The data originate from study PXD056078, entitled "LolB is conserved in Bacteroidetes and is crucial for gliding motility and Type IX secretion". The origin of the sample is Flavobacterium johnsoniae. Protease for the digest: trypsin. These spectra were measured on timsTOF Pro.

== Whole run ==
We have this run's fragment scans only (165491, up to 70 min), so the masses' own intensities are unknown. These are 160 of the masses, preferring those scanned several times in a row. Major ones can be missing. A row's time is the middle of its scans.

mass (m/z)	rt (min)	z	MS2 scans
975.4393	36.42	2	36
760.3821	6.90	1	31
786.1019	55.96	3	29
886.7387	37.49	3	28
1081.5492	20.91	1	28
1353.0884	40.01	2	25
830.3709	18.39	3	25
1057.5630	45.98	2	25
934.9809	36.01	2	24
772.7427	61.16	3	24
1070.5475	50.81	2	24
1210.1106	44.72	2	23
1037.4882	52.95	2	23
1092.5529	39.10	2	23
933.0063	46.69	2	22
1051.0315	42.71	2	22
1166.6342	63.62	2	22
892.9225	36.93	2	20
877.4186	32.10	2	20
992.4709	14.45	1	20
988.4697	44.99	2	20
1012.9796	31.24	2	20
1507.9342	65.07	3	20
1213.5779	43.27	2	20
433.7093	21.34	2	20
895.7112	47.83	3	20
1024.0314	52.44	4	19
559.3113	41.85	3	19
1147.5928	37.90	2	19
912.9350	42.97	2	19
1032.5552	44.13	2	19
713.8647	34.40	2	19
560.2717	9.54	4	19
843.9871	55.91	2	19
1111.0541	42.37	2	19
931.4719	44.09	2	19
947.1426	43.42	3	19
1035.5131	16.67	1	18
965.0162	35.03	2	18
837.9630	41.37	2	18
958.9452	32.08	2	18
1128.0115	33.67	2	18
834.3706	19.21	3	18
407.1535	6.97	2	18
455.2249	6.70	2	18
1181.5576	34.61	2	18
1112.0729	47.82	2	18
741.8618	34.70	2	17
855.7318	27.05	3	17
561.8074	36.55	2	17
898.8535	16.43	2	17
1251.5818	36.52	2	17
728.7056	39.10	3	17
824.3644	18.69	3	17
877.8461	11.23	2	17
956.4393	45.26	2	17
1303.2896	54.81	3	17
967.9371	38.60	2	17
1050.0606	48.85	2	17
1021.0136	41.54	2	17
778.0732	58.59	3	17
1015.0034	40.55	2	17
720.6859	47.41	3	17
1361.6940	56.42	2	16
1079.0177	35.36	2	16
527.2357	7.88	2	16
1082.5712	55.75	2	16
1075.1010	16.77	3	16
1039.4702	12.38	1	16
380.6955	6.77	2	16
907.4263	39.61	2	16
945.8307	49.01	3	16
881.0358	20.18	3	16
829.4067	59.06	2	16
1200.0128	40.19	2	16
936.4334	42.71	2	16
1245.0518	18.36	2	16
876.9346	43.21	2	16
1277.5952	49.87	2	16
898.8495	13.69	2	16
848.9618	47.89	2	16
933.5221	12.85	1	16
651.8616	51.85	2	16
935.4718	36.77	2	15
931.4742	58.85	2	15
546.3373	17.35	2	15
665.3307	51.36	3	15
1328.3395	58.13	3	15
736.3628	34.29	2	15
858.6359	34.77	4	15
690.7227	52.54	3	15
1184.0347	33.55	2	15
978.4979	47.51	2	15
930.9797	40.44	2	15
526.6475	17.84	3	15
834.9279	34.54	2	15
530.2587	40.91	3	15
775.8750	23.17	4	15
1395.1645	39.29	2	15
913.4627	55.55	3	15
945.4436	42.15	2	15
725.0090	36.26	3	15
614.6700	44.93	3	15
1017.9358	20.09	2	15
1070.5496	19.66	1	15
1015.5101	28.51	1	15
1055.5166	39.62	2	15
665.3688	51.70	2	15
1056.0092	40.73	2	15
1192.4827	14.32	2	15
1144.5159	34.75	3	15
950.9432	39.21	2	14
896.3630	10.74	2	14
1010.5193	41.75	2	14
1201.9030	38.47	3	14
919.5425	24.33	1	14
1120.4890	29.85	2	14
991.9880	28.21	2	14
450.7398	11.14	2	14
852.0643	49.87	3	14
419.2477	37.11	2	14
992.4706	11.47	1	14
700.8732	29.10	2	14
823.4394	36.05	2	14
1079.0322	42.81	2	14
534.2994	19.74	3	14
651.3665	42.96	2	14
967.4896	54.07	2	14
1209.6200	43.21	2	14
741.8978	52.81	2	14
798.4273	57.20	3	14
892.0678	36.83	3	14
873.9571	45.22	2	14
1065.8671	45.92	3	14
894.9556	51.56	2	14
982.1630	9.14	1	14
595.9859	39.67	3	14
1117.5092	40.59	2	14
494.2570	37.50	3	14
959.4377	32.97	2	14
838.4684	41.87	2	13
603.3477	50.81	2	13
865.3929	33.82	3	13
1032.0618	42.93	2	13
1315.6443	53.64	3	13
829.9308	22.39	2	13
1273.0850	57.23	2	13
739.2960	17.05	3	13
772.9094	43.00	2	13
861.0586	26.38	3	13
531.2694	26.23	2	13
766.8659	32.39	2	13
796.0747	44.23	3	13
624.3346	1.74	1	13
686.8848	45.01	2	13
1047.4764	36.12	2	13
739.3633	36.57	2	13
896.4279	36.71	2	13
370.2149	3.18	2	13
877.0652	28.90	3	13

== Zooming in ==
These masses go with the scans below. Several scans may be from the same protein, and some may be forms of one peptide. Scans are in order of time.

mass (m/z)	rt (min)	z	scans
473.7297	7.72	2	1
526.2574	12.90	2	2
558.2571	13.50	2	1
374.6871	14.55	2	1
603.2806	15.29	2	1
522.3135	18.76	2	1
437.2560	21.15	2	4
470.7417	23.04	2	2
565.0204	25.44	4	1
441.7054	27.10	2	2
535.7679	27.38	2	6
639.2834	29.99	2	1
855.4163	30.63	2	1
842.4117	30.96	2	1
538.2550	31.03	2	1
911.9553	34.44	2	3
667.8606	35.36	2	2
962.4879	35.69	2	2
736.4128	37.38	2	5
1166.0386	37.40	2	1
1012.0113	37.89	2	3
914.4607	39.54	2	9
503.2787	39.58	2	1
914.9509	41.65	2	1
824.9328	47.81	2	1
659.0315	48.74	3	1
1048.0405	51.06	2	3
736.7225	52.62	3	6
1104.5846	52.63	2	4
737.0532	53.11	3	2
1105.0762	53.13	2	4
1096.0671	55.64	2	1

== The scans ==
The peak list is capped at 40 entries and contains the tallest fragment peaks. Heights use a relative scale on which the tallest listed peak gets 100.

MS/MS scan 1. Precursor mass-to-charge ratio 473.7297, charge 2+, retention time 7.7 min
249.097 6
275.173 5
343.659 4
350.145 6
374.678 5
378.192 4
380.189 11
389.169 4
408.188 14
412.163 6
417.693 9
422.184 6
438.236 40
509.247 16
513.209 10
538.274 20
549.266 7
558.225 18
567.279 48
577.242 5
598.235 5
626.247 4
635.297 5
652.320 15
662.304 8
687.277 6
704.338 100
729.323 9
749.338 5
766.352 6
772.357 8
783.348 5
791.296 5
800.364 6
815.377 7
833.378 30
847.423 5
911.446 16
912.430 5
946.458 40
Match: LEHEYGAK
Reliability: 0.90
Protein: Peptide chain release factor 3 (prfC, A0A1M6S857)
Assigned peaks:
249.097 6 none
275.173 5 y3
343.659 4 none
350.145 6 none
374.678 5 none
378.192 4 none
380.189 11 b3
389.169 4 none
408.188 14 y7-H2O^2+
412.163 6 none
417.693 9 none
422.184 6 none
438.236 40 y4
509.247 16 none
513.209 10 none
538.274 20 none
549.266 7 y5-H2O
558.225 18 none
567.279 48 y5
577.242 5 none
598.235 5 none
626.247 4 none
635.297 5 none
652.320 15 none
662.304 8 none
687.277 6 none
704.338 100 y6
729.323 9 b6
749.338 5 none
766.352 6 none
772.357 8 none
783.348 5 none
791.296 5 none
800.364 6 b7
815.377 7 y7-H2O
833.378 30 y7
847.423 5 none
911.446 16 none
912.430 5 none
946.458 40 none

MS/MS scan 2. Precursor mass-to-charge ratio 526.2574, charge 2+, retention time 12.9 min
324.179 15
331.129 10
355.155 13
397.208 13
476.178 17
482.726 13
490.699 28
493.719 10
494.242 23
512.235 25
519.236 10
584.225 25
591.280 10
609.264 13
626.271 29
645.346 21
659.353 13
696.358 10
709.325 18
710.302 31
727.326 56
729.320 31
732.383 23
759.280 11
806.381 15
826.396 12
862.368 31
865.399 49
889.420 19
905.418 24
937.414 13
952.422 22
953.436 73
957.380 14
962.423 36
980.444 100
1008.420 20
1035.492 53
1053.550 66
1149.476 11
Match: unidentified

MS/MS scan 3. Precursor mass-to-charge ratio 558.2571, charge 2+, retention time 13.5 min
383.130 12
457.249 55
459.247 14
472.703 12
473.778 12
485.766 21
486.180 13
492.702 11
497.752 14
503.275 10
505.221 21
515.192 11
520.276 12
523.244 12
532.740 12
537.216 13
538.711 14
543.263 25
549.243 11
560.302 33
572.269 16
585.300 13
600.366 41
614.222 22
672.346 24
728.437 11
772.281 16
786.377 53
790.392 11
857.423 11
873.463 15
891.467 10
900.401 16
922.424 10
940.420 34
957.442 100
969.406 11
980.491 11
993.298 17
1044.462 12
Match: ASGNNSQFYK
Reliability: 0.99
Protein: RemA (remA, A5FLS4)
Assigned peaks:
383.130 12 none
457.249 55 y3
459.247 14 none
472.703 12 none
473.778 12 none
485.766 21 none
486.180 13 none
492.702 11 none
497.752 14 none
503.275 10 none
505.221 21 none
515.192 11 none
520.276 12 none
523.244 12 none
532.740 12 none
537.216 13 none
538.711 14 none
543.263 25 none
549.243 11 none
560.302 33 none
572.269 16 none
585.300 13 y4
600.366 41 none
614.222 22 none
672.346 24 y5
728.437 11 none
772.281 16 none
786.377 53 y6
790.392 11 none
857.423 11 none
873.463 15 none
891.467 10 none
900.401 16 none
922.424 10 none
940.420 34 y8-NH3
957.442 100 y8
969.406 11 b9
980.491 11 none
993.298 17 none
1044.462 12 y9

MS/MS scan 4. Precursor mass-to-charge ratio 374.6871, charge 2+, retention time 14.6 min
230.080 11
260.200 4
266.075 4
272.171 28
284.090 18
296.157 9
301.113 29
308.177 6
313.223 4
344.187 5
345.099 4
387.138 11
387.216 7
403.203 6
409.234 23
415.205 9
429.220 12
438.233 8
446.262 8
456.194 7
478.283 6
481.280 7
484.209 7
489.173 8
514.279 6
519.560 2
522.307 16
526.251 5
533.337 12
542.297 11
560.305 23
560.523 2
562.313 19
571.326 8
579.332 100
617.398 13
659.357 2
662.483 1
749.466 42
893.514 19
Match: GMNDALK
Reliability: 0.45
Protein: Malate dehydrogenase (mdh, A5FHP3), if the peptide is right
Assigned peaks:
230.080 11 none
260.200 4 y2
266.075 4 none
272.171 28 none
284.090 18 none
296.157 9 none
301.113 29 none
308.177 6 none
313.223 4 y3-H2O
344.187 5 none
345.099 4 none
387.138 11 none
387.216 7 none
403.203 6 none
409.234 23 none
415.205 9 none
429.220 12 none
438.233 8 none
446.262 8 y4
456.194 7 none
478.283 6 none
481.280 7 none
484.209 7 none
489.173 8 b5
514.279 6 none
519.560 2 none
522.307 16 none
526.251 5 none
533.337 12 none
542.297 11 y5-H2O
560.305 23 y5
560.523 2 none
562.313 19 none
571.326 8 none
579.332 100 none
617.398 13 none
659.357 2 none
662.483 1 none
749.466 42 none
893.514 19 none

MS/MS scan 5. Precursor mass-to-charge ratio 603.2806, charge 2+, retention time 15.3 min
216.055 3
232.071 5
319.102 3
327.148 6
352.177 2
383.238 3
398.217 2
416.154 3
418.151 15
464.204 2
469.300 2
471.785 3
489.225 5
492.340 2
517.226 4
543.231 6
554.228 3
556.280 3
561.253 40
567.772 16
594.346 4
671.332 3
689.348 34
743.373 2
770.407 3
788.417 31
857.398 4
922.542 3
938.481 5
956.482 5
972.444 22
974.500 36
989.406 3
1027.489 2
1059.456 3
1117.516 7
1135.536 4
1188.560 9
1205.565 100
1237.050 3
Match: AC(+57.02)WVKPDDSK
Reliability: 0.99
Protein: Peptide chain release factor 3 (prfC, A0A1M6S857)
Assigned peaks:
216.055 3 none
232.071 5 b2
319.102 3 none
327.148 6 none
352.177 2 none
383.238 3 none
398.217 2 none
416.154 3 none
418.151 15 b3
464.204 2 y4
469.300 2 none
471.785 3 none
489.225 5 none
492.340 2 none
517.226 4 b4
543.231 6 y5-H2O
554.228 3 none
556.280 3 none
561.253 40 y5
567.772 16 y9^2+
594.346 4 none
671.332 3 y6-H2O
689.348 34 y6
743.373 2 none
770.407 3 y7-H2O
788.417 31 y7
857.398 4 b7
922.542 3 none
938.481 5 none
956.482 5 y8-H2O
972.444 22 none
974.500 36 y8
989.406 3 none
1027.489 2 none
1059.456 3 b9
1117.516 7 y9-NH3
1135.536 4 none
1188.560 9 none
1205.565 100 prec
1237.050 3 none

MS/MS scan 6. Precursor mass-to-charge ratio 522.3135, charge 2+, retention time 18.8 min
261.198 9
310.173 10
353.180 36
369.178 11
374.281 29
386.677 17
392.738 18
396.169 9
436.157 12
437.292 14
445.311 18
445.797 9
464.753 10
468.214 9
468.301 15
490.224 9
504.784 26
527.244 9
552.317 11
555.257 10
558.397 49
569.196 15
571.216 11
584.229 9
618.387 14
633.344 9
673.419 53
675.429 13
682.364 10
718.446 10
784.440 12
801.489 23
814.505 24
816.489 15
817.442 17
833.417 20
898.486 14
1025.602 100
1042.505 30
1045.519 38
Match: ELQDLAVKK
Reliability: 0.90
Protein: 2TM domain-containing protein (SAMN05444388_102485, A0A1M6WWY3)
Assigned peaks:
261.198 9 none
310.173 10 none
353.180 36 b3-H2O
369.178 11 none
374.281 29 y3
386.677 17 none
392.738 18 y7-NH3^2+
396.169 9 none
436.157 12 none
437.292 14 none
445.311 18 y4
445.797 9 none
464.753 10 none
468.214 9 b4-H2O
468.301 15 none
490.224 9 none
504.784 26 none
527.244 9 none
552.317 11 none
555.257 10 none
558.397 49 y5
569.196 15 none
571.216 11 none
584.229 9 none
618.387 14 none
633.344 9 none
673.419 53 y6
675.429 13 none
682.364 10 none
718.446 10 none
784.440 12 none
801.489 23 y7
814.505 24 none
816.489 15 none
817.442 17 none
833.417 20 none
898.486 14 none
1025.602 100 none
1042.505 30 none
1045.519 38 none

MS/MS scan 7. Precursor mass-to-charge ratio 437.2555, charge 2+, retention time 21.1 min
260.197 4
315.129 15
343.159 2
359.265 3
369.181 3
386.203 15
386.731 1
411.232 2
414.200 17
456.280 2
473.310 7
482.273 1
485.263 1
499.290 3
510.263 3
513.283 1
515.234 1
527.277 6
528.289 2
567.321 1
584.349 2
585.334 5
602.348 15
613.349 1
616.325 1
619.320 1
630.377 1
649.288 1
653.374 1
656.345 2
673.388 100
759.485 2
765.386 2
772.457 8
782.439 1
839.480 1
Match: TVAENVLK
Reliability: 0.99
Protein: Malate dehydrogenase (mdh, A5FHP3)
Assigned peaks:
260.197 4 y2
315.129 15 int. AEN
343.159 2 int. ENV
359.265 3 y3
369.181 3 none
386.203 15 none
386.731 1 y7^2+
411.232 2 none
414.200 17 int. VAEN
456.280 2 y4-NH3
473.310 7 y4
482.273 1 none
485.263 1 none
499.290 3 none
510.263 3 none
513.283 1 none
515.234 1 none
527.277 6 none
528.289 2 none
567.321 1 none
584.349 2 none
585.334 5 none
602.348 15 y5
613.349 1 none
616.325 1 none
619.320 1 none
630.377 1 none
649.288 1 none
653.374 1 none
656.345 2 none
673.388 100 y6
759.485 2 none
765.386 2 none
772.457 8 y7
782.439 1 none
839.480 1 none

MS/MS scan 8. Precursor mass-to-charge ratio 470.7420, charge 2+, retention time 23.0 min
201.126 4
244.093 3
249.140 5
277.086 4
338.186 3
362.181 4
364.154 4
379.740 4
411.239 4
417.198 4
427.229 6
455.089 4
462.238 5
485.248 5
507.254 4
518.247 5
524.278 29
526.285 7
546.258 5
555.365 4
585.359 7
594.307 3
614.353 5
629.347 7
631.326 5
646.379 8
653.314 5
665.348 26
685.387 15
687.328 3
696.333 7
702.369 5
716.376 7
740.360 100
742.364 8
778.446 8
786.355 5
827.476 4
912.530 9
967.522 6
Match: SLSEFTTR
Reliability: 0.98
Protein: DNA polymerase-3 subunit epsilon (SAMN05444388_102568, A0A1M5JK56)
Assigned peaks:
201.126 4 b2
244.093 3 none
249.140 5 none
277.086 4 none
338.186 3 none
362.181 4 none
364.154 4 int. SEF
379.740 4 none
411.239 4 none
417.198 4 b4
427.229 6 y7^2+
455.089 4 none
462.238 5 none
485.248 5 none
507.254 4 y4-NH3
518.247 5 none
524.278 29 y4
526.285 7 none
546.258 5 b5-H2O
555.365 4 none
585.359 7 none
594.307 3 none
614.353 5 none
629.347 7 none
631.326 5 none
646.379 8 none
653.314 5 y5
665.348 26 none
685.387 15 none
687.328 3 none
696.333 7 none
702.369 5 none
716.376 7 none
740.360 100 y6
742.364 8 none
778.446 8 none
786.355 5 none
827.476 4 none
912.530 9 none
967.522 6 none

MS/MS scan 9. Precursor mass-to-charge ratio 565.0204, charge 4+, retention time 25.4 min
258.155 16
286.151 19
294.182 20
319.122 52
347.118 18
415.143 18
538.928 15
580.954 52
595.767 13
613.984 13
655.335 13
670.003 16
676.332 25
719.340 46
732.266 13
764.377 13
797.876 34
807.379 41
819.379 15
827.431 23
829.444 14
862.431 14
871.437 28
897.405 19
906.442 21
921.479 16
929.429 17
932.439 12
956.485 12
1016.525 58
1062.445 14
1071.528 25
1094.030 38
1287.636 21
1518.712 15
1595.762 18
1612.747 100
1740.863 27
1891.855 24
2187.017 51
Match: AC(+57.02)WVKPDDSKNEEFKEFK
Reliability: 0.90
Protein: Peptide chain release factor 3 (prfC, A0A1M6S857)
Assigned peaks:
258.155 16 none
286.151 19 none
294.182 20 y2
319.122 52 none
347.118 18 none
415.143 18 none
538.928 15 none
580.954 52 y14^3+
595.767 13 none
613.984 13 y15^3+
655.335 13 none
670.003 16 none
676.332 25 none
719.340 46 none
732.266 13 none
764.377 13 none
797.876 34 y13-H2O^2+
807.379 41 none
819.379 15 none
827.431 23 y6
829.444 14 none
862.431 14 none
871.437 28 none
897.405 19 none
906.442 21 none
921.479 16 none
929.429 17 none
932.439 12 none
956.485 12 y7
1016.525 58 none
1062.445 14 none
1071.528 25 none
1094.030 38 none
1287.636 21 none
1518.712 15 none
1595.762 18 none
1612.747 100 y13
1740.863 27 y14
1891.855 24 none
2187.017 51 none

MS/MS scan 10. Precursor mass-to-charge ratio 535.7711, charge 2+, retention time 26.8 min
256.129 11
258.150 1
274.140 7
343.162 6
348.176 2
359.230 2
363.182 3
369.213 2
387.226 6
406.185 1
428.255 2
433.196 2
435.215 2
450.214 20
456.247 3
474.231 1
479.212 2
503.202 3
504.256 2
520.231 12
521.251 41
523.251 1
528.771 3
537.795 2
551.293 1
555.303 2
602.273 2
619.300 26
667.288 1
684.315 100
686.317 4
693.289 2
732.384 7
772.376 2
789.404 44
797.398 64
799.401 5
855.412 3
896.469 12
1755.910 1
Match: no peptide assigned

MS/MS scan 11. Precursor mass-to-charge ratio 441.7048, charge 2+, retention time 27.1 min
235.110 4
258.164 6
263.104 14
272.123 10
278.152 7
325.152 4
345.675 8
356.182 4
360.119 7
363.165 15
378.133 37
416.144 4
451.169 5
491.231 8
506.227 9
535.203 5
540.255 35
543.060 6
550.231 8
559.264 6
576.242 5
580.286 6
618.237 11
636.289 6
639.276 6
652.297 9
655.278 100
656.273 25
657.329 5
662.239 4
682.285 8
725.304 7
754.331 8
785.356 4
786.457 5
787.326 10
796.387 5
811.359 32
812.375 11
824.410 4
Match: AGVDFDMK
Reliability: 0.99
Protein: DNA polymerase-3 subunit epsilon (SAMN05444388_102568, A0A1M5JK56)
Assigned peaks:
235.110 4 none
258.164 6 none
263.104 14 none
272.123 10 int. GVD
278.152 7 y2
325.152 4 b4-H2O
345.675 8 none
356.182 4 none
360.119 7 none
363.165 15 none
378.133 37 none
416.144 4 none
451.169 5 none
491.231 8 none
506.227 9 none
535.203 5 none
540.255 35 y4
543.060 6 none
550.231 8 none
559.264 6 none
576.242 5 none
580.286 6 none
618.237 11 none
636.289 6 none
639.276 6 none
652.297 9 none
655.278 100 y5
656.273 25 none
657.329 5 none
662.239 4 none
682.285 8 none
725.304 7 none
754.331 8 y6
785.356 4 none
786.457 5 none
787.326 10 none
796.387 5 none
811.359 32 y7
812.375 11 none
824.410 4 none

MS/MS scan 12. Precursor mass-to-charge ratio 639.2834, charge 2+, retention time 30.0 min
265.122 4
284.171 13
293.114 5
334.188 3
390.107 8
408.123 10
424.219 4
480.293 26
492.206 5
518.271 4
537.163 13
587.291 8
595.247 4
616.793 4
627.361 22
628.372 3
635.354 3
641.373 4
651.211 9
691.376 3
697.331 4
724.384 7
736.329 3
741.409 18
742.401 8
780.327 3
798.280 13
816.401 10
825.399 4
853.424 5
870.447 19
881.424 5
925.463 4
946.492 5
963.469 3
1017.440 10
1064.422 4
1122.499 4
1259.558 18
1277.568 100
Match: C(+39.99)TYENFPVHK
Reliability: 0.70
Protein: Peptide chain release factor 3 (prfC, A0A1M6S857), if the peptide is right
Assigned peaks:
265.122 4 none
284.171 13 y2
293.114 5 int. YE
334.188 3 int. PVH
390.107 8 b3-H2O
408.123 10 b3
424.219 4 none
480.293 26 y4
492.206 5 none
518.271 4 none
537.163 13 b4
587.291 8 none
595.247 4 none
616.793 4 none
627.361 22 y5
628.372 3 none
635.354 3 none
641.373 4 none
651.211 9 b5
691.376 3 none
697.331 4 none
724.384 7 y6-NH3
736.329 3 none
741.409 18 y6
742.401 8 none
780.327 3 none
798.280 13 b6
816.401 10 none
825.399 4 none
853.424 5 y7-NH3
870.447 19 y7
881.424 5 none
925.463 4 none
946.492 5 none
963.469 3 none
1017.440 10 none
1064.422 4 none
1122.499 4 none
1259.558 18 none
1277.568 100 prec

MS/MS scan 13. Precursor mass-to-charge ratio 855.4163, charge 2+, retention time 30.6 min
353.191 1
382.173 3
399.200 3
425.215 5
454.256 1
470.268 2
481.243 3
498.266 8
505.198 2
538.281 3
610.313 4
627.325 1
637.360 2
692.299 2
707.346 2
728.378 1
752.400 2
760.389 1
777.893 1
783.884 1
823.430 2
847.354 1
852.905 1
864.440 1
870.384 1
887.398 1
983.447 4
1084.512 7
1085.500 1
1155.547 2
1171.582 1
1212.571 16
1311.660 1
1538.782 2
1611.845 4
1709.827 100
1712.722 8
Match: VGAGNVGATC(+57.02)ADVISYR
Reliability: 0.99
Protein: Malate dehydrogenase (mdh, A5FHP3)
Assigned peaks:
353.191 1 none
382.173 3 b5-NH3
399.200 3 b5
425.215 5 y3
454.256 1 none
470.268 2 none
481.243 3 b6-NH3
498.266 8 b6
505.198 2 none
538.281 3 none
610.313 4 none
627.325 1 none
637.360 2 y5
692.299 2 none
707.346 2 none
728.378 1 none
752.400 2 y6
760.389 1 none
777.893 1 none
783.884 1 none
823.430 2 y7
847.354 1 none
852.905 1 none
864.440 1 none
870.384 1 b10-NH3
887.398 1 b10
983.447 4 y8
1084.512 7 y9
1085.500 1 none
1155.547 2 y10
1171.582 1 none
1212.571 16 y11
1311.660 1 y12
1538.782 2 none
1611.845 4 none
1709.827 100 prec
1712.722 8 none

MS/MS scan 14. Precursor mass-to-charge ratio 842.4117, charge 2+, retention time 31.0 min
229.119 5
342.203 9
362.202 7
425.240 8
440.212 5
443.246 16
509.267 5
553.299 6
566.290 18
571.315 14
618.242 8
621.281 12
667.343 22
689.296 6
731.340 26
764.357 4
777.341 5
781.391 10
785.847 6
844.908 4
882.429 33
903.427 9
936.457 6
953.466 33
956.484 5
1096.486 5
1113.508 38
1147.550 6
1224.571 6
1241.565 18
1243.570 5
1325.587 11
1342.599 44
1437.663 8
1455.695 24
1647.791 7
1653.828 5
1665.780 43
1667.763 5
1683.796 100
Match: LDITQC(+57.02)ATNTGFNTK
Reliability: 0.99
Protein: Malate dehydrogenase (mdh, A5FHP3)
Assigned peaks:
229.119 5 b2
342.203 9 b3
362.202 7 y3
425.240 8 b4-H2O
440.212 5 none
443.246 16 b4
509.267 5 y4
553.299 6 b5-H2O
566.290 18 y5
571.315 14 b5
618.242 8 none
621.281 12 y11^2+
667.343 22 y6
689.296 6 none
731.340 26 b6
764.357 4 y7-NH3
777.341 5 y14-NH3^2+
781.391 10 y7
785.847 6 y14^2+
844.908 4 none
882.429 33 y8
903.427 9 b8
936.457 6 y9-NH3
953.466 33 y9
956.484 5 none
1096.486 5 y10-NH3
1113.508 38 y10
1147.550 6 none
1224.571 6 none
1241.565 18 y11
1243.570 5 none
1325.587 11 y12-NH3
1342.599 44 y12
1437.663 8 y13-H2O
1455.695 24 y13
1647.791 7 none
1653.828 5 none
1665.780 43 none
1667.763 5 none
1683.796 100 prec

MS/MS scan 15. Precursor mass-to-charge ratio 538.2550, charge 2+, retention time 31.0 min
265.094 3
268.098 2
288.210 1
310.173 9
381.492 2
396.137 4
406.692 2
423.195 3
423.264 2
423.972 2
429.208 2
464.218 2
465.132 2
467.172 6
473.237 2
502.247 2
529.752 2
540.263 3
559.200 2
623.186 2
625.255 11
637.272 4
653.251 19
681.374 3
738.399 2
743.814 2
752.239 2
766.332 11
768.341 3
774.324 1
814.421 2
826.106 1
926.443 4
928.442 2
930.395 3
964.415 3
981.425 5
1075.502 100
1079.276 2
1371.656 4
Match: no reliable match

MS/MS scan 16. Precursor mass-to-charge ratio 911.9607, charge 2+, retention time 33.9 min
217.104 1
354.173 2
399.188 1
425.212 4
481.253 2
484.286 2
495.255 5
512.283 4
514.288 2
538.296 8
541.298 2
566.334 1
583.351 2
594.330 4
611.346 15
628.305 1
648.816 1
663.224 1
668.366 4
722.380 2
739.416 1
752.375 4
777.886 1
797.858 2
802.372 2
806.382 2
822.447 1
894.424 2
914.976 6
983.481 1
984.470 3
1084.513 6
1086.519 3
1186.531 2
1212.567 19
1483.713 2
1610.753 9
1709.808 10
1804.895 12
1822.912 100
Compared with scan 13, this peptide measures about 113.09 Da heavier. Recurring here: that scan's y3, y9 and y11. Shifted by that mass: scan 13's b5 to 512.28 (b6 here), b6 to 611.35 (b7 here).
Match: IVGAGNVGATC(+57.02)ADVISYR
Reliability: 0.99
Protein: Malate dehydrogenase (mdh, A5FHP3)
Assigned peaks:
217.104 1 none
354.173 2 none
399.188 1 none
425.212 4 y3
481.253 2 none
484.286 2 a6
495.255 5 b6-NH3
512.283 4 b6
514.288 2 none
538.296 8 y4
541.298 2 none
566.334 1 none
583.351 2 a7
594.330 4 b7-NH3
611.346 15 b7
628.305 1 none
648.816 1 none
663.224 1 none
668.366 4 b8
722.380 2 b9-NH3
739.416 1 b9
752.375 4 none
777.886 1 none
797.858 2 none
802.372 2 none
806.382 2 none
822.447 1 b10-H2O
894.424 2 none
914.976 6 none
983.481 1 y8
984.470 3 none
1084.513 6 y9
1086.519 3 none
1186.531 2 b13
1212.567 19 y11
1483.713 2 none
1610.753 9 y16
1709.808 10 y17
1804.895 12 none
1822.912 100 prec

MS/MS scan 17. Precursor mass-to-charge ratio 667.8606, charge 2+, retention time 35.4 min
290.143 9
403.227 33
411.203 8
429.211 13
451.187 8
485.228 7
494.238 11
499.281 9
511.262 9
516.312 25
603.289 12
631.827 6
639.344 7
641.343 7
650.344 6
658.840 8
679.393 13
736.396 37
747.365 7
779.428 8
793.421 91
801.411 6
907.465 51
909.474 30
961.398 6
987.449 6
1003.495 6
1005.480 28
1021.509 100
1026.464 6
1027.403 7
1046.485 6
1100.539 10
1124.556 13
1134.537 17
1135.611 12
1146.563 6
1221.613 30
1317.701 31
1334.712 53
Match: LSINNGGYILDR
Reliability: 0.99
Protein: RemA (remA, A5FLS4)
Assigned peaks:
290.143 9 y2
403.227 33 y3
411.203 8 none
429.211 13 int. SINN
451.187 8 none
485.228 7 none
494.238 11 none
499.281 9 y4-NH3
511.262 9 y9^2+
516.312 25 y4
603.289 12 none
631.827 6 none
639.344 7 none
641.343 7 none
650.344 6 none
658.840 8 prec-H2O^2+
679.393 13 none
736.396 37 y6
747.365 7 none
779.428 8 none
793.421 91 y7
801.411 6 none
907.465 51 y8
909.474 30 none
961.398 6 none
987.449 6 none
1003.495 6 y9-H2O
1005.480 28 none
1021.509 100 y9
1026.464 6 none
1027.403 7 none
1046.485 6 none
1100.539 10 none
1124.556 13 none
1134.537 17 none
1135.611 12 none
1146.563 6 none
1221.613 30 y11
1317.701 31 none
1334.712 53 none

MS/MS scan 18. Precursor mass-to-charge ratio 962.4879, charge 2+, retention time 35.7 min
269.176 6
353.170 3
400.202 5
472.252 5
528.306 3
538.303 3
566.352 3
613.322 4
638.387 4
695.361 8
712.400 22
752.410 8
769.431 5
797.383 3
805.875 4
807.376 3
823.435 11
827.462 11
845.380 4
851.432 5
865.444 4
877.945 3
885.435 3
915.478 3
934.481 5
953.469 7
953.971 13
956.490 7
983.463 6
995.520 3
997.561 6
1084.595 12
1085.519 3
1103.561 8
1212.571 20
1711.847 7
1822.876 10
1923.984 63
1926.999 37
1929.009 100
Relative to scan 16, this peptide measures about 101.05 Da heavier. The peaks in common include that scan's y4, y8 and y11. Moved by the same mass: that scan's b7 to 712.40 (b8 here), b8 to 769.43 (b9 here).
Match: TIVGAGNVGATC(+57.02)ADVISYR
Reliability: 0.90
Protein: Malate dehydrogenase (mdh, A5FHP3)
Assigned peaks:
269.176 6 none
353.170 3 none
400.202 5 none
472.252 5 none
528.306 3 none
538.303 3 y4
566.352 3 none
613.322 4 b7
638.387 4 none
695.361 8 b8-NH3
712.400 22 b8
752.410 8 none
769.431 5 b9
797.383 3 y16-NH3^2+
805.875 4 y16^2+
807.376 3 none
823.435 11 y7
827.462 11 none
845.380 4 none
851.432 5 none
865.444 4 none
877.945 3 none
885.435 3 none
915.478 3 none
934.481 5 none
953.469 7 prec-H2O^2+
953.971 13 prec-NH3^2+
956.490 7 none
983.463 6 y8
995.520 3 none
997.561 6 none
1084.595 12 none
1085.519 3 none
1103.561 8 none
1212.571 20 y11
1711.847 7 none
1822.876 10 y18
1923.984 63 none
1926.999 37 none
1929.009 100 none

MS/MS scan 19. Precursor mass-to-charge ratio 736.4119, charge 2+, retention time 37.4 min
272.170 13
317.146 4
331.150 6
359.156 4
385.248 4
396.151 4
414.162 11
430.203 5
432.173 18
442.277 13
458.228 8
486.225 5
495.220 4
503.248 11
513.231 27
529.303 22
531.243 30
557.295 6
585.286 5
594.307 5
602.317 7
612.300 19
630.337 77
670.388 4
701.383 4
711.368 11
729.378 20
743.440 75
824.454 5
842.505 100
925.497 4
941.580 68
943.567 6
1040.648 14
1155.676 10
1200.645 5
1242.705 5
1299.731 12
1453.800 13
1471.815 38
Match: TAGSDVVVITSGIPR
Reliability: 0.99
Protein: Malate dehydrogenase (mdh, A5FHP3)
Assigned peaks:
272.170 13 y2
317.146 4 b4
331.150 6 none
359.156 4 int. GSDV
385.248 4 none
396.151 4 none
414.162 11 b5-H2O
430.203 5 none
432.173 18 b5
442.277 13 y4
458.228 8 none
486.225 5 none
495.220 4 none
503.248 11 a6
513.231 27 b6-H2O
529.303 22 y5
531.243 30 b6
557.295 6 none
585.286 5 none
594.307 5 none
602.317 7 none
612.300 19 b7-H2O
630.337 77 none
670.388 4 none
701.383 4 a8
711.368 11 b8-H2O
729.378 20 b8
743.440 75 y7
824.454 5 b9-H2O
842.505 100 y8
925.497 4 b10-H2O
941.580 68 y9
943.567 6 none
1040.648 14 y10
1155.676 10 y11
1200.645 5 b13
1242.705 5 y12
1299.731 12 y13
1453.800 13 none
1471.815 38 prec

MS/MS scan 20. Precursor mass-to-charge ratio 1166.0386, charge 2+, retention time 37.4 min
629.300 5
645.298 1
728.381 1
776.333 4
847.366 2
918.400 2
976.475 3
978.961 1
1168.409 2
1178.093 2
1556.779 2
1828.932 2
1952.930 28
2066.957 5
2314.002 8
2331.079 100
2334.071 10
Match: TYDPPAMAANGTANDIVYQYR
Reliability: 0.90
Protein: RemA (remA, A5FLS4)
Assigned peaks:
629.300 5 y4
645.298 1 b6
728.381 1 y5
776.333 4 b7
847.366 2 b8
918.400 2 b9
976.475 3 y18^2+
978.961 1 none
1168.409 2 none
1178.093 2 none
1556.779 2 none
1828.932 2 none
1952.930 28 none
2066.957 5 y19
2314.002 8 none
2331.079 100 prec
2334.071 10 none

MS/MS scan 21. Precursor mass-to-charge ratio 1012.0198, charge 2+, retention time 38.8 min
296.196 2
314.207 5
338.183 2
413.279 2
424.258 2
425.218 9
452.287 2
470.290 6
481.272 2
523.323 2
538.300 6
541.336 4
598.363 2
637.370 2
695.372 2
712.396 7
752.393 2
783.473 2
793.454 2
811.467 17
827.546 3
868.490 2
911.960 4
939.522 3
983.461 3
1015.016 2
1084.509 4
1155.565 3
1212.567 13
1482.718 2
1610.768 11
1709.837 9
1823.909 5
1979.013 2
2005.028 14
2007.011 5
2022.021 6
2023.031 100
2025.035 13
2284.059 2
Compared with scan 18, the neutral mass is about 99.06 Da heavier. The peaks in common include that scan's y4, y8 and y11. Moved by the same mass: that scan's b7 to 712.40 (b8 here), b8 to 811.47 (b9 here), b9 to 868.49 (b10 here).
Match: VTIVGAGNVGATC(+57.02)ADVISYR
Reliability: 0.99
Protein: Malate dehydrogenase (mdh, A5FHP3)
Assigned peaks:
296.196 2 b3-H2O
314.207 5 b3
338.183 2 y2
413.279 2 b4
424.258 2 none
425.218 9 y3
452.287 2 b5-H2O
470.290 6 b5
481.272 2 none
523.323 2 b6-H2O
538.300 6 y4
541.336 4 b6
598.363 2 b7
637.370 2 y5
695.372 2 b8-NH3
712.396 7 b8
752.393 2 y6
783.473 2 a9
793.454 2 b9-H2O
811.467 17 b9
827.546 3 none
868.490 2 b10
911.960 4 y18^2+
939.522 3 b11
983.461 3 y8
1015.016 2 none
1084.509 4 y9
1155.565 3 y10
1212.567 13 y11
1482.718 2 y14
1610.768 11 y16
1709.837 9 y17
1823.909 5 none
1979.013 2 none
2005.028 14 none
2007.011 5 none
2022.021 6 none
2023.031 100 prec
2025.035 13 none
2284.059 2 none

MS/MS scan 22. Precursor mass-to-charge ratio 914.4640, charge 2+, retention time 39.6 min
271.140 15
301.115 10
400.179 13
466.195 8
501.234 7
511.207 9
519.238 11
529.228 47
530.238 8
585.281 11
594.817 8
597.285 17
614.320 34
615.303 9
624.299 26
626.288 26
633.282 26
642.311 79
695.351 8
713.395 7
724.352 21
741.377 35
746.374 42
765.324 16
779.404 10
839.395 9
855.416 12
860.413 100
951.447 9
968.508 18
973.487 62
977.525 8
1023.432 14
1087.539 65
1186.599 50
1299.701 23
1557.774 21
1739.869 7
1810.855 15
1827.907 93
Match: NGVEEIVNINLNDQEK
Reliability: 0.99
Protein: Malate dehydrogenase (mdh, A5FHP3)
Assigned peaks:
271.140 15 b3
301.115 10 none
400.179 13 b4
466.195 8 none
501.234 7 y4-H2O
511.207 9 b5-H2O
519.238 11 y4
529.228 47 b5
530.238 8 none
585.281 11 none
594.817 8 none
597.285 17 none
614.320 34 none
615.303 9 none
624.299 26 b6-H2O
626.288 26 none
633.282 26 y5
642.311 79 b6
695.351 8 none
713.395 7 none
724.352 21 b7-NH3
741.377 35 b7
746.374 42 y6
765.324 16 none
779.404 10 y13^2+
839.395 9 none
855.416 12 b8
860.413 100 y7
951.447 9 none
968.508 18 b9
973.487 62 y8
977.525 8 none
1023.432 14 none
1087.539 65 y9
1186.599 50 y10
1299.701 23 y11
1557.774 21 y13
1739.869 7 none
1810.855 15 none
1827.907 93 prec

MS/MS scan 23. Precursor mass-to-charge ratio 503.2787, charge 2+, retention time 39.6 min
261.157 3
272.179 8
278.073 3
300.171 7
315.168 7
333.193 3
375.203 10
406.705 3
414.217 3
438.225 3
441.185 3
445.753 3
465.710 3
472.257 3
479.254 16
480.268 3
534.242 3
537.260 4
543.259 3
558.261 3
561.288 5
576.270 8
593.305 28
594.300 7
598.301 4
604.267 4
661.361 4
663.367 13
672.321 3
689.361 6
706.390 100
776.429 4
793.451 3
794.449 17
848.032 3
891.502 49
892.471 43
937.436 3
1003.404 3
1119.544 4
Match: IWLNFANK
Reliability: 0.99
Protein: RemA (remA, A5FLS4)
Assigned peaks:
261.157 3 y2
272.179 8 a2
278.073 3 none
300.171 7 b2
315.168 7 y3-NH3
333.193 3 none
375.203 10 int. LNF
406.705 3 none
414.217 3 int. WLN
438.225 3 y7-NH3^2+
441.185 3 none
445.753 3 none
465.710 3 none
472.257 3 none
479.254 16 none
480.268 3 none
534.242 3 none
537.260 4 none
543.259 3 none
558.261 3 none
561.288 5 none
576.270 8 none
593.305 28 y5
594.300 7 none
598.301 4 none
604.267 4 none
661.361 4 none
663.367 13 none
672.321 3 none
689.361 6 y6-NH3
706.390 100 y6
776.429 4 none
793.451 3 none
794.449 17 none
848.032 3 none
891.502 49 none
892.471 43 y7
937.436 3 none
1003.404 3 none
1119.544 4 none

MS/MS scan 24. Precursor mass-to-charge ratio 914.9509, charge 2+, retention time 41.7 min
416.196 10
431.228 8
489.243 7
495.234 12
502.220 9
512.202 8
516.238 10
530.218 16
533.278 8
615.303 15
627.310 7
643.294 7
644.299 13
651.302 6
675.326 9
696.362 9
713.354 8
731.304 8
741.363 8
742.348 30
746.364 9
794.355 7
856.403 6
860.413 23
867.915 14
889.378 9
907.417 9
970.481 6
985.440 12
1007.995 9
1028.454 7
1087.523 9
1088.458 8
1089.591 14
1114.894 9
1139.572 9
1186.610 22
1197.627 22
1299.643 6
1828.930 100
Match: NGVEEIVDINLNDQEK
Reliability: 0.90
Protein: Malate dehydrogenase (mdh, A5FHP3) (or a close relative)
Assigned peaks:
416.196 10 none
431.228 8 none
489.243 7 none
495.234 12 none
502.220 9 y4-NH3
512.202 8 b5-NH3
516.238 10 none
530.218 16 none
533.278 8 none
615.303 15 none
627.310 7 none
643.294 7 none
644.299 13 none
651.302 6 none
675.326 9 none
696.362 9 none
713.354 8 none
731.304 8 none
741.363 8 b7
742.348 30 none
746.364 9 y6
794.355 7 none
856.403 6 b8
860.413 23 y7
867.915 14 none
889.378 9 none
907.417 9 none
970.481 6 none
985.440 12 none
1007.995 9 none
1028.454 7 none
1087.523 9 none
1088.458 8 none
1089.591 14 none
1114.894 9 none
1139.572 9 none
1186.610 22 none
1197.627 22 none
1299.643 6 none
1828.930 100 none

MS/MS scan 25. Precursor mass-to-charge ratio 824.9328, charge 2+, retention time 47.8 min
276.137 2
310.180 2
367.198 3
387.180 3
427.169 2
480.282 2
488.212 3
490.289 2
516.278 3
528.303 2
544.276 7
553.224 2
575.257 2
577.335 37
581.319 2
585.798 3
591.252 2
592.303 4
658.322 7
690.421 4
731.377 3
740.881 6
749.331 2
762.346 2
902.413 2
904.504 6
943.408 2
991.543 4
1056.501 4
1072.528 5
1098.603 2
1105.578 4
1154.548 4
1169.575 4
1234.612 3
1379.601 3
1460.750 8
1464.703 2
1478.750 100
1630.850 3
Match: GLPFENSDVIPLGYK
Reliability: 0.99
Protein: RemA (remA, A5FLS4)
Assigned peaks:
276.137 2 none
310.180 2 y2
367.198 3 y3
387.180 3 none
427.169 2 none
480.282 2 y4
488.212 3 int. PFEN
490.289 2 none
516.278 3 a5
528.303 2 none
544.276 7 b5
553.224 2 none
575.257 2 none
577.335 37 y5
581.319 2 none
585.798 3 none
591.252 2 none
592.303 4 none
658.322 7 b6
690.421 4 y6
731.377 3 y13-NH3^2+
740.881 6 none
749.331 2 none
762.346 2 none
902.413 2 none
904.504 6 y8
943.408 2 none
991.543 4 y9
1056.501 4 none
1072.528 5 b10
1098.603 2 none
1105.578 4 y10
1154.548 4 none
1169.575 4 b11
1234.612 3 y11
1379.601 3 none
1460.750 8 y13-H2O
1464.703 2 none
1478.750 100 y13
1630.850 3 none

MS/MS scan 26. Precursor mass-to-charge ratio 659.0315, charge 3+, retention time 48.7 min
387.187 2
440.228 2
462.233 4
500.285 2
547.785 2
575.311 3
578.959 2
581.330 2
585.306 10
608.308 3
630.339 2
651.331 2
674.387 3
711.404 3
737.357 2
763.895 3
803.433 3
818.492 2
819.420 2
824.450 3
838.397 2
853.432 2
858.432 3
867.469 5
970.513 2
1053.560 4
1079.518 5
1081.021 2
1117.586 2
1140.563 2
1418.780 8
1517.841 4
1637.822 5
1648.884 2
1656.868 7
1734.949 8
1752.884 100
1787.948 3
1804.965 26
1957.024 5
Match: GIASEVVLLDIKEGFAEGK
Reliability: 0.90
Protein: Malate dehydrogenase (mdh, A5FHP3)
Assigned peaks:
387.187 2 y4-NH3
440.228 2 none
462.233 4 int. KEGF
500.285 2 none
547.785 2 none
575.311 3 none
578.959 2 none
581.330 2 none
585.306 10 none
608.308 3 y6
630.339 2 none
651.331 2 none
674.387 3 none
711.404 3 none
737.357 2 y7
763.895 3 none
803.433 3 none
818.492 2 none
819.420 2 none
824.450 3 none
838.397 2 none
853.432 2 none
858.432 3 none
867.469 5 y16^2+
970.513 2 none
1053.560 4 none
1079.518 5 none
1081.021 2 none
1117.586 2 none
1140.563 2 none
1418.780 8 y13
1517.841 4 y14
1637.822 5 none
1648.884 2 none
1656.868 7 none
1734.949 8 none
1752.884 100 none
1787.948 3 y17-NH3
1804.965 26 y17
1957.024 5 none

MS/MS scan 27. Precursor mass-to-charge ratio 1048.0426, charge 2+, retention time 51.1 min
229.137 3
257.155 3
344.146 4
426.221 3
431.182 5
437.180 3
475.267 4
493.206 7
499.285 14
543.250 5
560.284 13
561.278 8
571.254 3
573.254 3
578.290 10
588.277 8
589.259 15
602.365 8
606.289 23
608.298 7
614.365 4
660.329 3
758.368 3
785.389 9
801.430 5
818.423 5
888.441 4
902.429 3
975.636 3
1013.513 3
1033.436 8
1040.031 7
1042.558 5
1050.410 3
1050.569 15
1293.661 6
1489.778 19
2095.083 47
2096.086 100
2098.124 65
Match: ASYNGIPVSQFLSEDVLQK
Reliability: 0.60
Protein: Malate dehydrogenase (mdh, A5FHP3), if the peptide is right
Assigned peaks:
229.137 3 none
257.155 3 none
344.146 4 none
426.221 3 none
431.182 5 none
437.180 3 none
475.267 4 none
493.206 7 b5
499.285 14 none
543.250 5 none
560.284 13 none
561.278 8 none
571.254 3 none
573.254 3 none
578.290 10 a6
588.277 8 b6-H2O
589.259 15 b6-NH3
602.365 8 none
606.289 23 b6
608.298 7 none
614.365 4 none
660.329 3 none
758.368 3 none
785.389 9 b8-NH3
801.430 5 none
818.423 5 y7
888.441 4 none
902.429 3 none
975.636 3 none
1013.513 3 none
1033.436 8 none
1040.031 7 none
1042.558 5 none
1050.410 3 none
1050.569 15 none
1293.661 6 y11
1489.778 19 y13
2095.083 47 none
2096.086 100 none
2098.124 65 none

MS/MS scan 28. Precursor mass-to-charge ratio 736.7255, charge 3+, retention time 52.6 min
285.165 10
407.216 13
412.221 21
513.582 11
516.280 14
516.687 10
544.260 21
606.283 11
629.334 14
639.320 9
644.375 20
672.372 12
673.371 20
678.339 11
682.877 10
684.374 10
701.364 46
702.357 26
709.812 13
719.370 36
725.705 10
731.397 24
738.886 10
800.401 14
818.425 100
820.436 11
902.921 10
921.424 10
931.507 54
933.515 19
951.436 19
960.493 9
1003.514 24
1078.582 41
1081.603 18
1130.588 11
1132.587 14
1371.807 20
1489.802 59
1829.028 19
Match: LASYNGIPVSQFLSEDVLQK
Reliability: 0.90
Protein: Malate dehydrogenase (mdh, A5FHP3)
Assigned peaks:
285.165 10 none
407.216 13 none
412.221 21 int. PVSQ
513.582 11 none
516.280 14 none
516.687 10 none
544.260 21 none
606.283 11 b6
629.334 14 none
639.320 9 none
644.375 20 none
672.372 12 int. PVSQFL
673.371 20 none
678.339 11 none
682.877 10 none
684.374 10 none
701.364 46 b7-H2O
702.357 26 b7-NH3
709.812 13 none
719.370 36 b7
725.705 10 none
731.397 24 y6
738.886 10 none
800.401 14 y7-H2O
818.425 100 y7
820.436 11 none
902.921 10 none
921.424 10 none
931.507 54 y8
933.515 19 none
951.436 19 none
960.493 9 y17-NH3^2+
1003.514 24 y18-H2O^2+
1078.582 41 y9
1081.603 18 none
1130.588 11 b11
1132.587 14 none
1371.807 20 none
1489.802 59 y13
1829.028 19 none

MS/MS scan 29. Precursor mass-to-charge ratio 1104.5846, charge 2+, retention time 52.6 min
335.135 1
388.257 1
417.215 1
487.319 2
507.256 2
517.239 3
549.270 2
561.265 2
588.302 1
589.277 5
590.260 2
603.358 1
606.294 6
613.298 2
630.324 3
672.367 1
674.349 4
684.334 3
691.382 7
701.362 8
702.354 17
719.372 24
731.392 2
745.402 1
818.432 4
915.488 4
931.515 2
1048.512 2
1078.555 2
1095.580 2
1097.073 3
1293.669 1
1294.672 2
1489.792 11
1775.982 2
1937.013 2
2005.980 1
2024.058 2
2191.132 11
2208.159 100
Same neutral mass as scan 28, at another charge and at about the same time. Shared peaks include that scan's b6, b7, y6, y7, y8 and y13.
Match: LASYNGIPVSQFLSEDVLQK
Reliability: 0.99
Protein: Malate dehydrogenase (mdh, A5FHP3)
Assigned peaks:
335.135 1 int. YNG
388.257 1 y3
417.215 1 b4-H2O
487.319 2 y4
507.256 2 none
517.239 3 none
549.270 2 b5
561.265 2 none
588.302 1 none
589.277 5 none
590.260 2 none
603.358 1 none
606.294 6 b6
613.298 2 none
630.324 3 none
672.367 1 none
674.349 4 none
684.334 3 none
691.382 7 a7
701.362 8 b7-H2O
702.354 17 b7-NH3
719.372 24 b7
731.392 2 y6
745.402 1 y13^2+
818.432 4 y7
915.488 4 b9
931.515 2 y8
1048.512 2 none
1078.555 2 none
1095.580 2 prec-H2O^2+
1097.073 3 none
1293.669 1 y11
1294.672 2 y11 isotope
1489.792 11 y13
1775.982 2 none
1937.013 2 y17
2005.980 1 none
2024.058 2 y18
2191.132 11 none
2208.159 100 prec

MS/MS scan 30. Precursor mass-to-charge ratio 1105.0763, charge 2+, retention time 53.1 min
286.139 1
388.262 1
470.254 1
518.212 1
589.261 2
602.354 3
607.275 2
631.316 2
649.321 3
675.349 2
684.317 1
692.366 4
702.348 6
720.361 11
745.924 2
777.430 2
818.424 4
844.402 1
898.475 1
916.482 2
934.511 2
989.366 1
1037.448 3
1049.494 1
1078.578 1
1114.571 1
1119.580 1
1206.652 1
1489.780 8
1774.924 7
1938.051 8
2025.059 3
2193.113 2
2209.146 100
Against scan 28, this peptide measures about 0.98 Da heavier. The peaks in common include that scan's y7, y9 and y13. Shifted by that mass: scan 28's b6 to 607.28, b7 to 720.36.
Match: LASYN(+0.98)GIPVSQFLSEDVLQK
Reliability: 0.90
Protein: Malate dehydrogenase (mdh, A5FHP3)
Assigned peaks:
286.139 1 int. N(+0.98)GI
388.262 1 y3
470.254 1 none
518.212 1 none
589.261 2 b6-H2O
602.354 3 y5
607.275 2 b6
631.316 2 none
649.321 3 none
675.349 2 none
684.317 1 none
692.366 4 a7
702.348 6 b7-H2O
720.361 11 b7
745.924 2 none
777.430 2 none
818.424 4 y7
844.402 1 none
898.475 1 b9-H2O
916.482 2 b9
934.511 2 none
989.366 1 none
1037.448 3 none
1049.494 1 none
1078.578 1 y9
1114.571 1 none
1119.580 1 none
1206.652 1 y10
1489.780 8 y13
1774.924 7 y16
1938.051 8 none
2025.059 3 none
2193.113 2 none
2209.146 100 prec

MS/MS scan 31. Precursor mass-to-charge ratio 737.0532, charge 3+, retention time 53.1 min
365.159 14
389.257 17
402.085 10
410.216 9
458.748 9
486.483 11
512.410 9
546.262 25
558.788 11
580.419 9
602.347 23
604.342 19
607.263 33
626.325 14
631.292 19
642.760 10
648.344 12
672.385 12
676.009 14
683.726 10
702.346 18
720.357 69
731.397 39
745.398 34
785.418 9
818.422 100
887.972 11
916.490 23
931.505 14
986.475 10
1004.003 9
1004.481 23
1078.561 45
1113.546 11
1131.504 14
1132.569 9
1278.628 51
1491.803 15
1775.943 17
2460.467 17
The same neutral mass as scan 30, at another charge and at about the same time. Shared peaks include scan 30's b6, b7, b9, y5, y7 and y9.
Match: LASYN(+0.98)GIPVSQFLSEDVLQK
Reliability: 0.85
Protein: Malate dehydrogenase (mdh, A5FHP3)
Assigned peaks:
365.159 14 none
389.257 17 none
402.085 10 none
410.216 9 none
458.748 9 none
486.483 11 none
512.410 9 none
546.262 25 none
558.788 11 none
580.419 9 none
602.347 23 y5
604.342 19 none
607.263 33 b6
626.325 14 none
631.292 19 none
642.760 10 none
648.344 12 none
672.385 12 none
676.009 14 none
683.726 10 none
702.346 18 b7-H2O
720.357 69 b7
731.397 39 y6
745.398 34 y13^2+
785.418 9 none
818.422 100 y7
887.972 11 y16^2+
916.490 23 b9
931.505 14 y8
986.475 10 b10-NH3
1004.003 9 y18-H2O^2+
1004.481 23 y18-NH3^2+
1078.561 45 y9
1113.546 11 b11-H2O
1131.504 14 none
1132.569 9 none
1278.628 51 b12
1491.803 15 none
1775.943 17 none
2460.467 17 none

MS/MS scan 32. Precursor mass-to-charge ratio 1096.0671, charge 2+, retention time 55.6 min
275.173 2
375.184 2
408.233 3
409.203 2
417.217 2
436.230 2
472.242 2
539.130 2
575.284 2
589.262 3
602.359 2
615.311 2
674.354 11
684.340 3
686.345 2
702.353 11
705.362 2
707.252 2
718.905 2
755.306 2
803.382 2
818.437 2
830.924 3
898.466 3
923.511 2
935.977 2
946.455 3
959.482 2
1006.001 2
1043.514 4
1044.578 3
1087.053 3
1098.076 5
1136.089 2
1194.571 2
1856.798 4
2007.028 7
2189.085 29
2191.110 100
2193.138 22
Match: LASYN(-17.03)GIPVSQFLSEDVLQK
Reliability: 0.40
Protein: Malate dehydrogenase (mdh, A5FHP3), if the peptide is right
Assigned peaks:
275.173 2 y2
375.184 2 none
408.233 3 none
409.203 2 none
417.217 2 b4-H2O
436.230 2 none
472.242 2 none
539.130 2 none
575.284 2 none
589.262 3 b6
602.359 2 y5
615.311 2 none
674.354 11 a7
684.340 3 b7-H2O
686.345 2 none
702.353 11 b7
705.362 2 none
707.252 2 none
718.905 2 none
755.306 2 none
803.382 2 none
818.437 2 y7
830.924 3 none
898.466 3 b9
923.511 2 none
935.977 2 none
946.455 3 none
959.482 2 none
1006.001 2 none
1043.514 4 none
1044.578 3 none
1087.053 3 prec-H2O^2+
1098.076 5 none
1136.089 2 none
1194.571 2 none
1856.798 4 none
2007.028 7 y18
2189.085 29 none
2191.110 100 none
2193.138 22 none

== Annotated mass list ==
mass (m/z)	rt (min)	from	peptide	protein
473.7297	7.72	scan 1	LEHEYGAK	prfC
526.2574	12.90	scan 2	unknown	-
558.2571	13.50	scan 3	ASGNNSQFYK	remA
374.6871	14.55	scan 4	GMNDALK (only a guess)	mdh, if the peptide is right
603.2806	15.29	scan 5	AC(+57.02)WVKPDDSK	prfC
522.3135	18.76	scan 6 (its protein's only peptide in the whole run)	ELQDLAVKK	2TM domain-containing protein (A0A1M6WWY3) (rests on one peptide)
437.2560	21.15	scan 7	TVAENVLK	mdh
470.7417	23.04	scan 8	SLSEFTTR	DNA polymerase-3 subunit epsilon (A0A1M5JK56)
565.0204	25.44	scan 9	AC(+57.02)WVKPDDSKNEEFKEFK	prfC
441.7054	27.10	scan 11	AGVDFDMK	DNA polymerase-3 subunit epsilon (A0A1M5JK56)
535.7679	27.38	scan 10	unknown	-
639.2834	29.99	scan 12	C(+39.99)TYENFPVHK (uncertain)	prfC, if the peptide is right
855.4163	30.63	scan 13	VGAGNVGATC(+57.02)ADVISYR	mdh
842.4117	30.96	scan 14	LDITQC(+57.02)ATNTGFNTK	mdh
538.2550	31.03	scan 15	unknown	-
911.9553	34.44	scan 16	IVGAGNVGATC(+57.02)ADVISYR	mdh
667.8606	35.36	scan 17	LSINNGGYILDR	remA
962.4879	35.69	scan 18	TIVGAGNVGATC(+57.02)ADVISYR	mdh
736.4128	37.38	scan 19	TAGSDVVVITSGIPR	mdh
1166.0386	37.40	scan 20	TYDPPAMAANGTANDIVYQYR	remA
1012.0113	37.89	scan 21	VTIVGAGNVGATC(+57.02)ADVISYR	mdh
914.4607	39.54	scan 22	NGVEEIVNINLNDQEK	mdh
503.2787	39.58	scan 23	IWLNFANK	remA
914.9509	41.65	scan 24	NGVEEIVDINLNDQEK	mdh (or a close relative)
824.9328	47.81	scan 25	GLPFENSDVIPLGYK	remA
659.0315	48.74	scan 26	GIASEVVLLDIKEGFAEGK	mdh
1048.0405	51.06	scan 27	ASYNGIPVSQFLSEDVLQK (uncertain)	mdh, if the peptide is right
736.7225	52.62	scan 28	LASYNGIPVSQFLSEDVLQK	mdh
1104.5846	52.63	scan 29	LASYNGIPVSQFLSEDVLQK	mdh
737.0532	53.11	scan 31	LASYN(+0.98)GIPVSQFLSEDVLQK	mdh
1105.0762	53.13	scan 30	LASYN(+0.98)GIPVSQFLSEDVLQK	mdh
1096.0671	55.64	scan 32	LASYN(-17.03)GIPVSQFLSEDVLQK (only a guess)	mdh, if the peptide is right

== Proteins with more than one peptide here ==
- Scans 1, 5 and 9: 3 peptides of Peptide chain release factor 3 (prfC, A0A1M6S857). These scans cover residues 451-458 and 469-486 of its 530 residues. Scan 12 may belong here too.
- Scans 3, 17, 20, 23 and 25: 5 peptides of RemA (remA, A5FLS4). These scans cover residues 444-455, 562-582, 1195-1204, 1216-1223 and 1274-1288 of its 1436 residues.
- Scans 7, 13, 14, 16, 18, 19, 21, 22, 24, 26, 28, 29, 30 and 31: 11 peptides of Malate dehydrogenase (mdh, A5FHP3). These scans cover residues 3-41, 43-57, 68-82, 101-108, 186-205 and 274-289 of its 311 residues. 1 of the peptides could also come from a close relative. Scans 4, 27 and 32 may belong here too.
- Scans 8 and 11: 2 peptides of DNA polymerase-3 subunit epsilon (SAMN05444388_102568, A0A1M5JK56). These scans cover residues 110-117 and 181-188 of its 256 residues.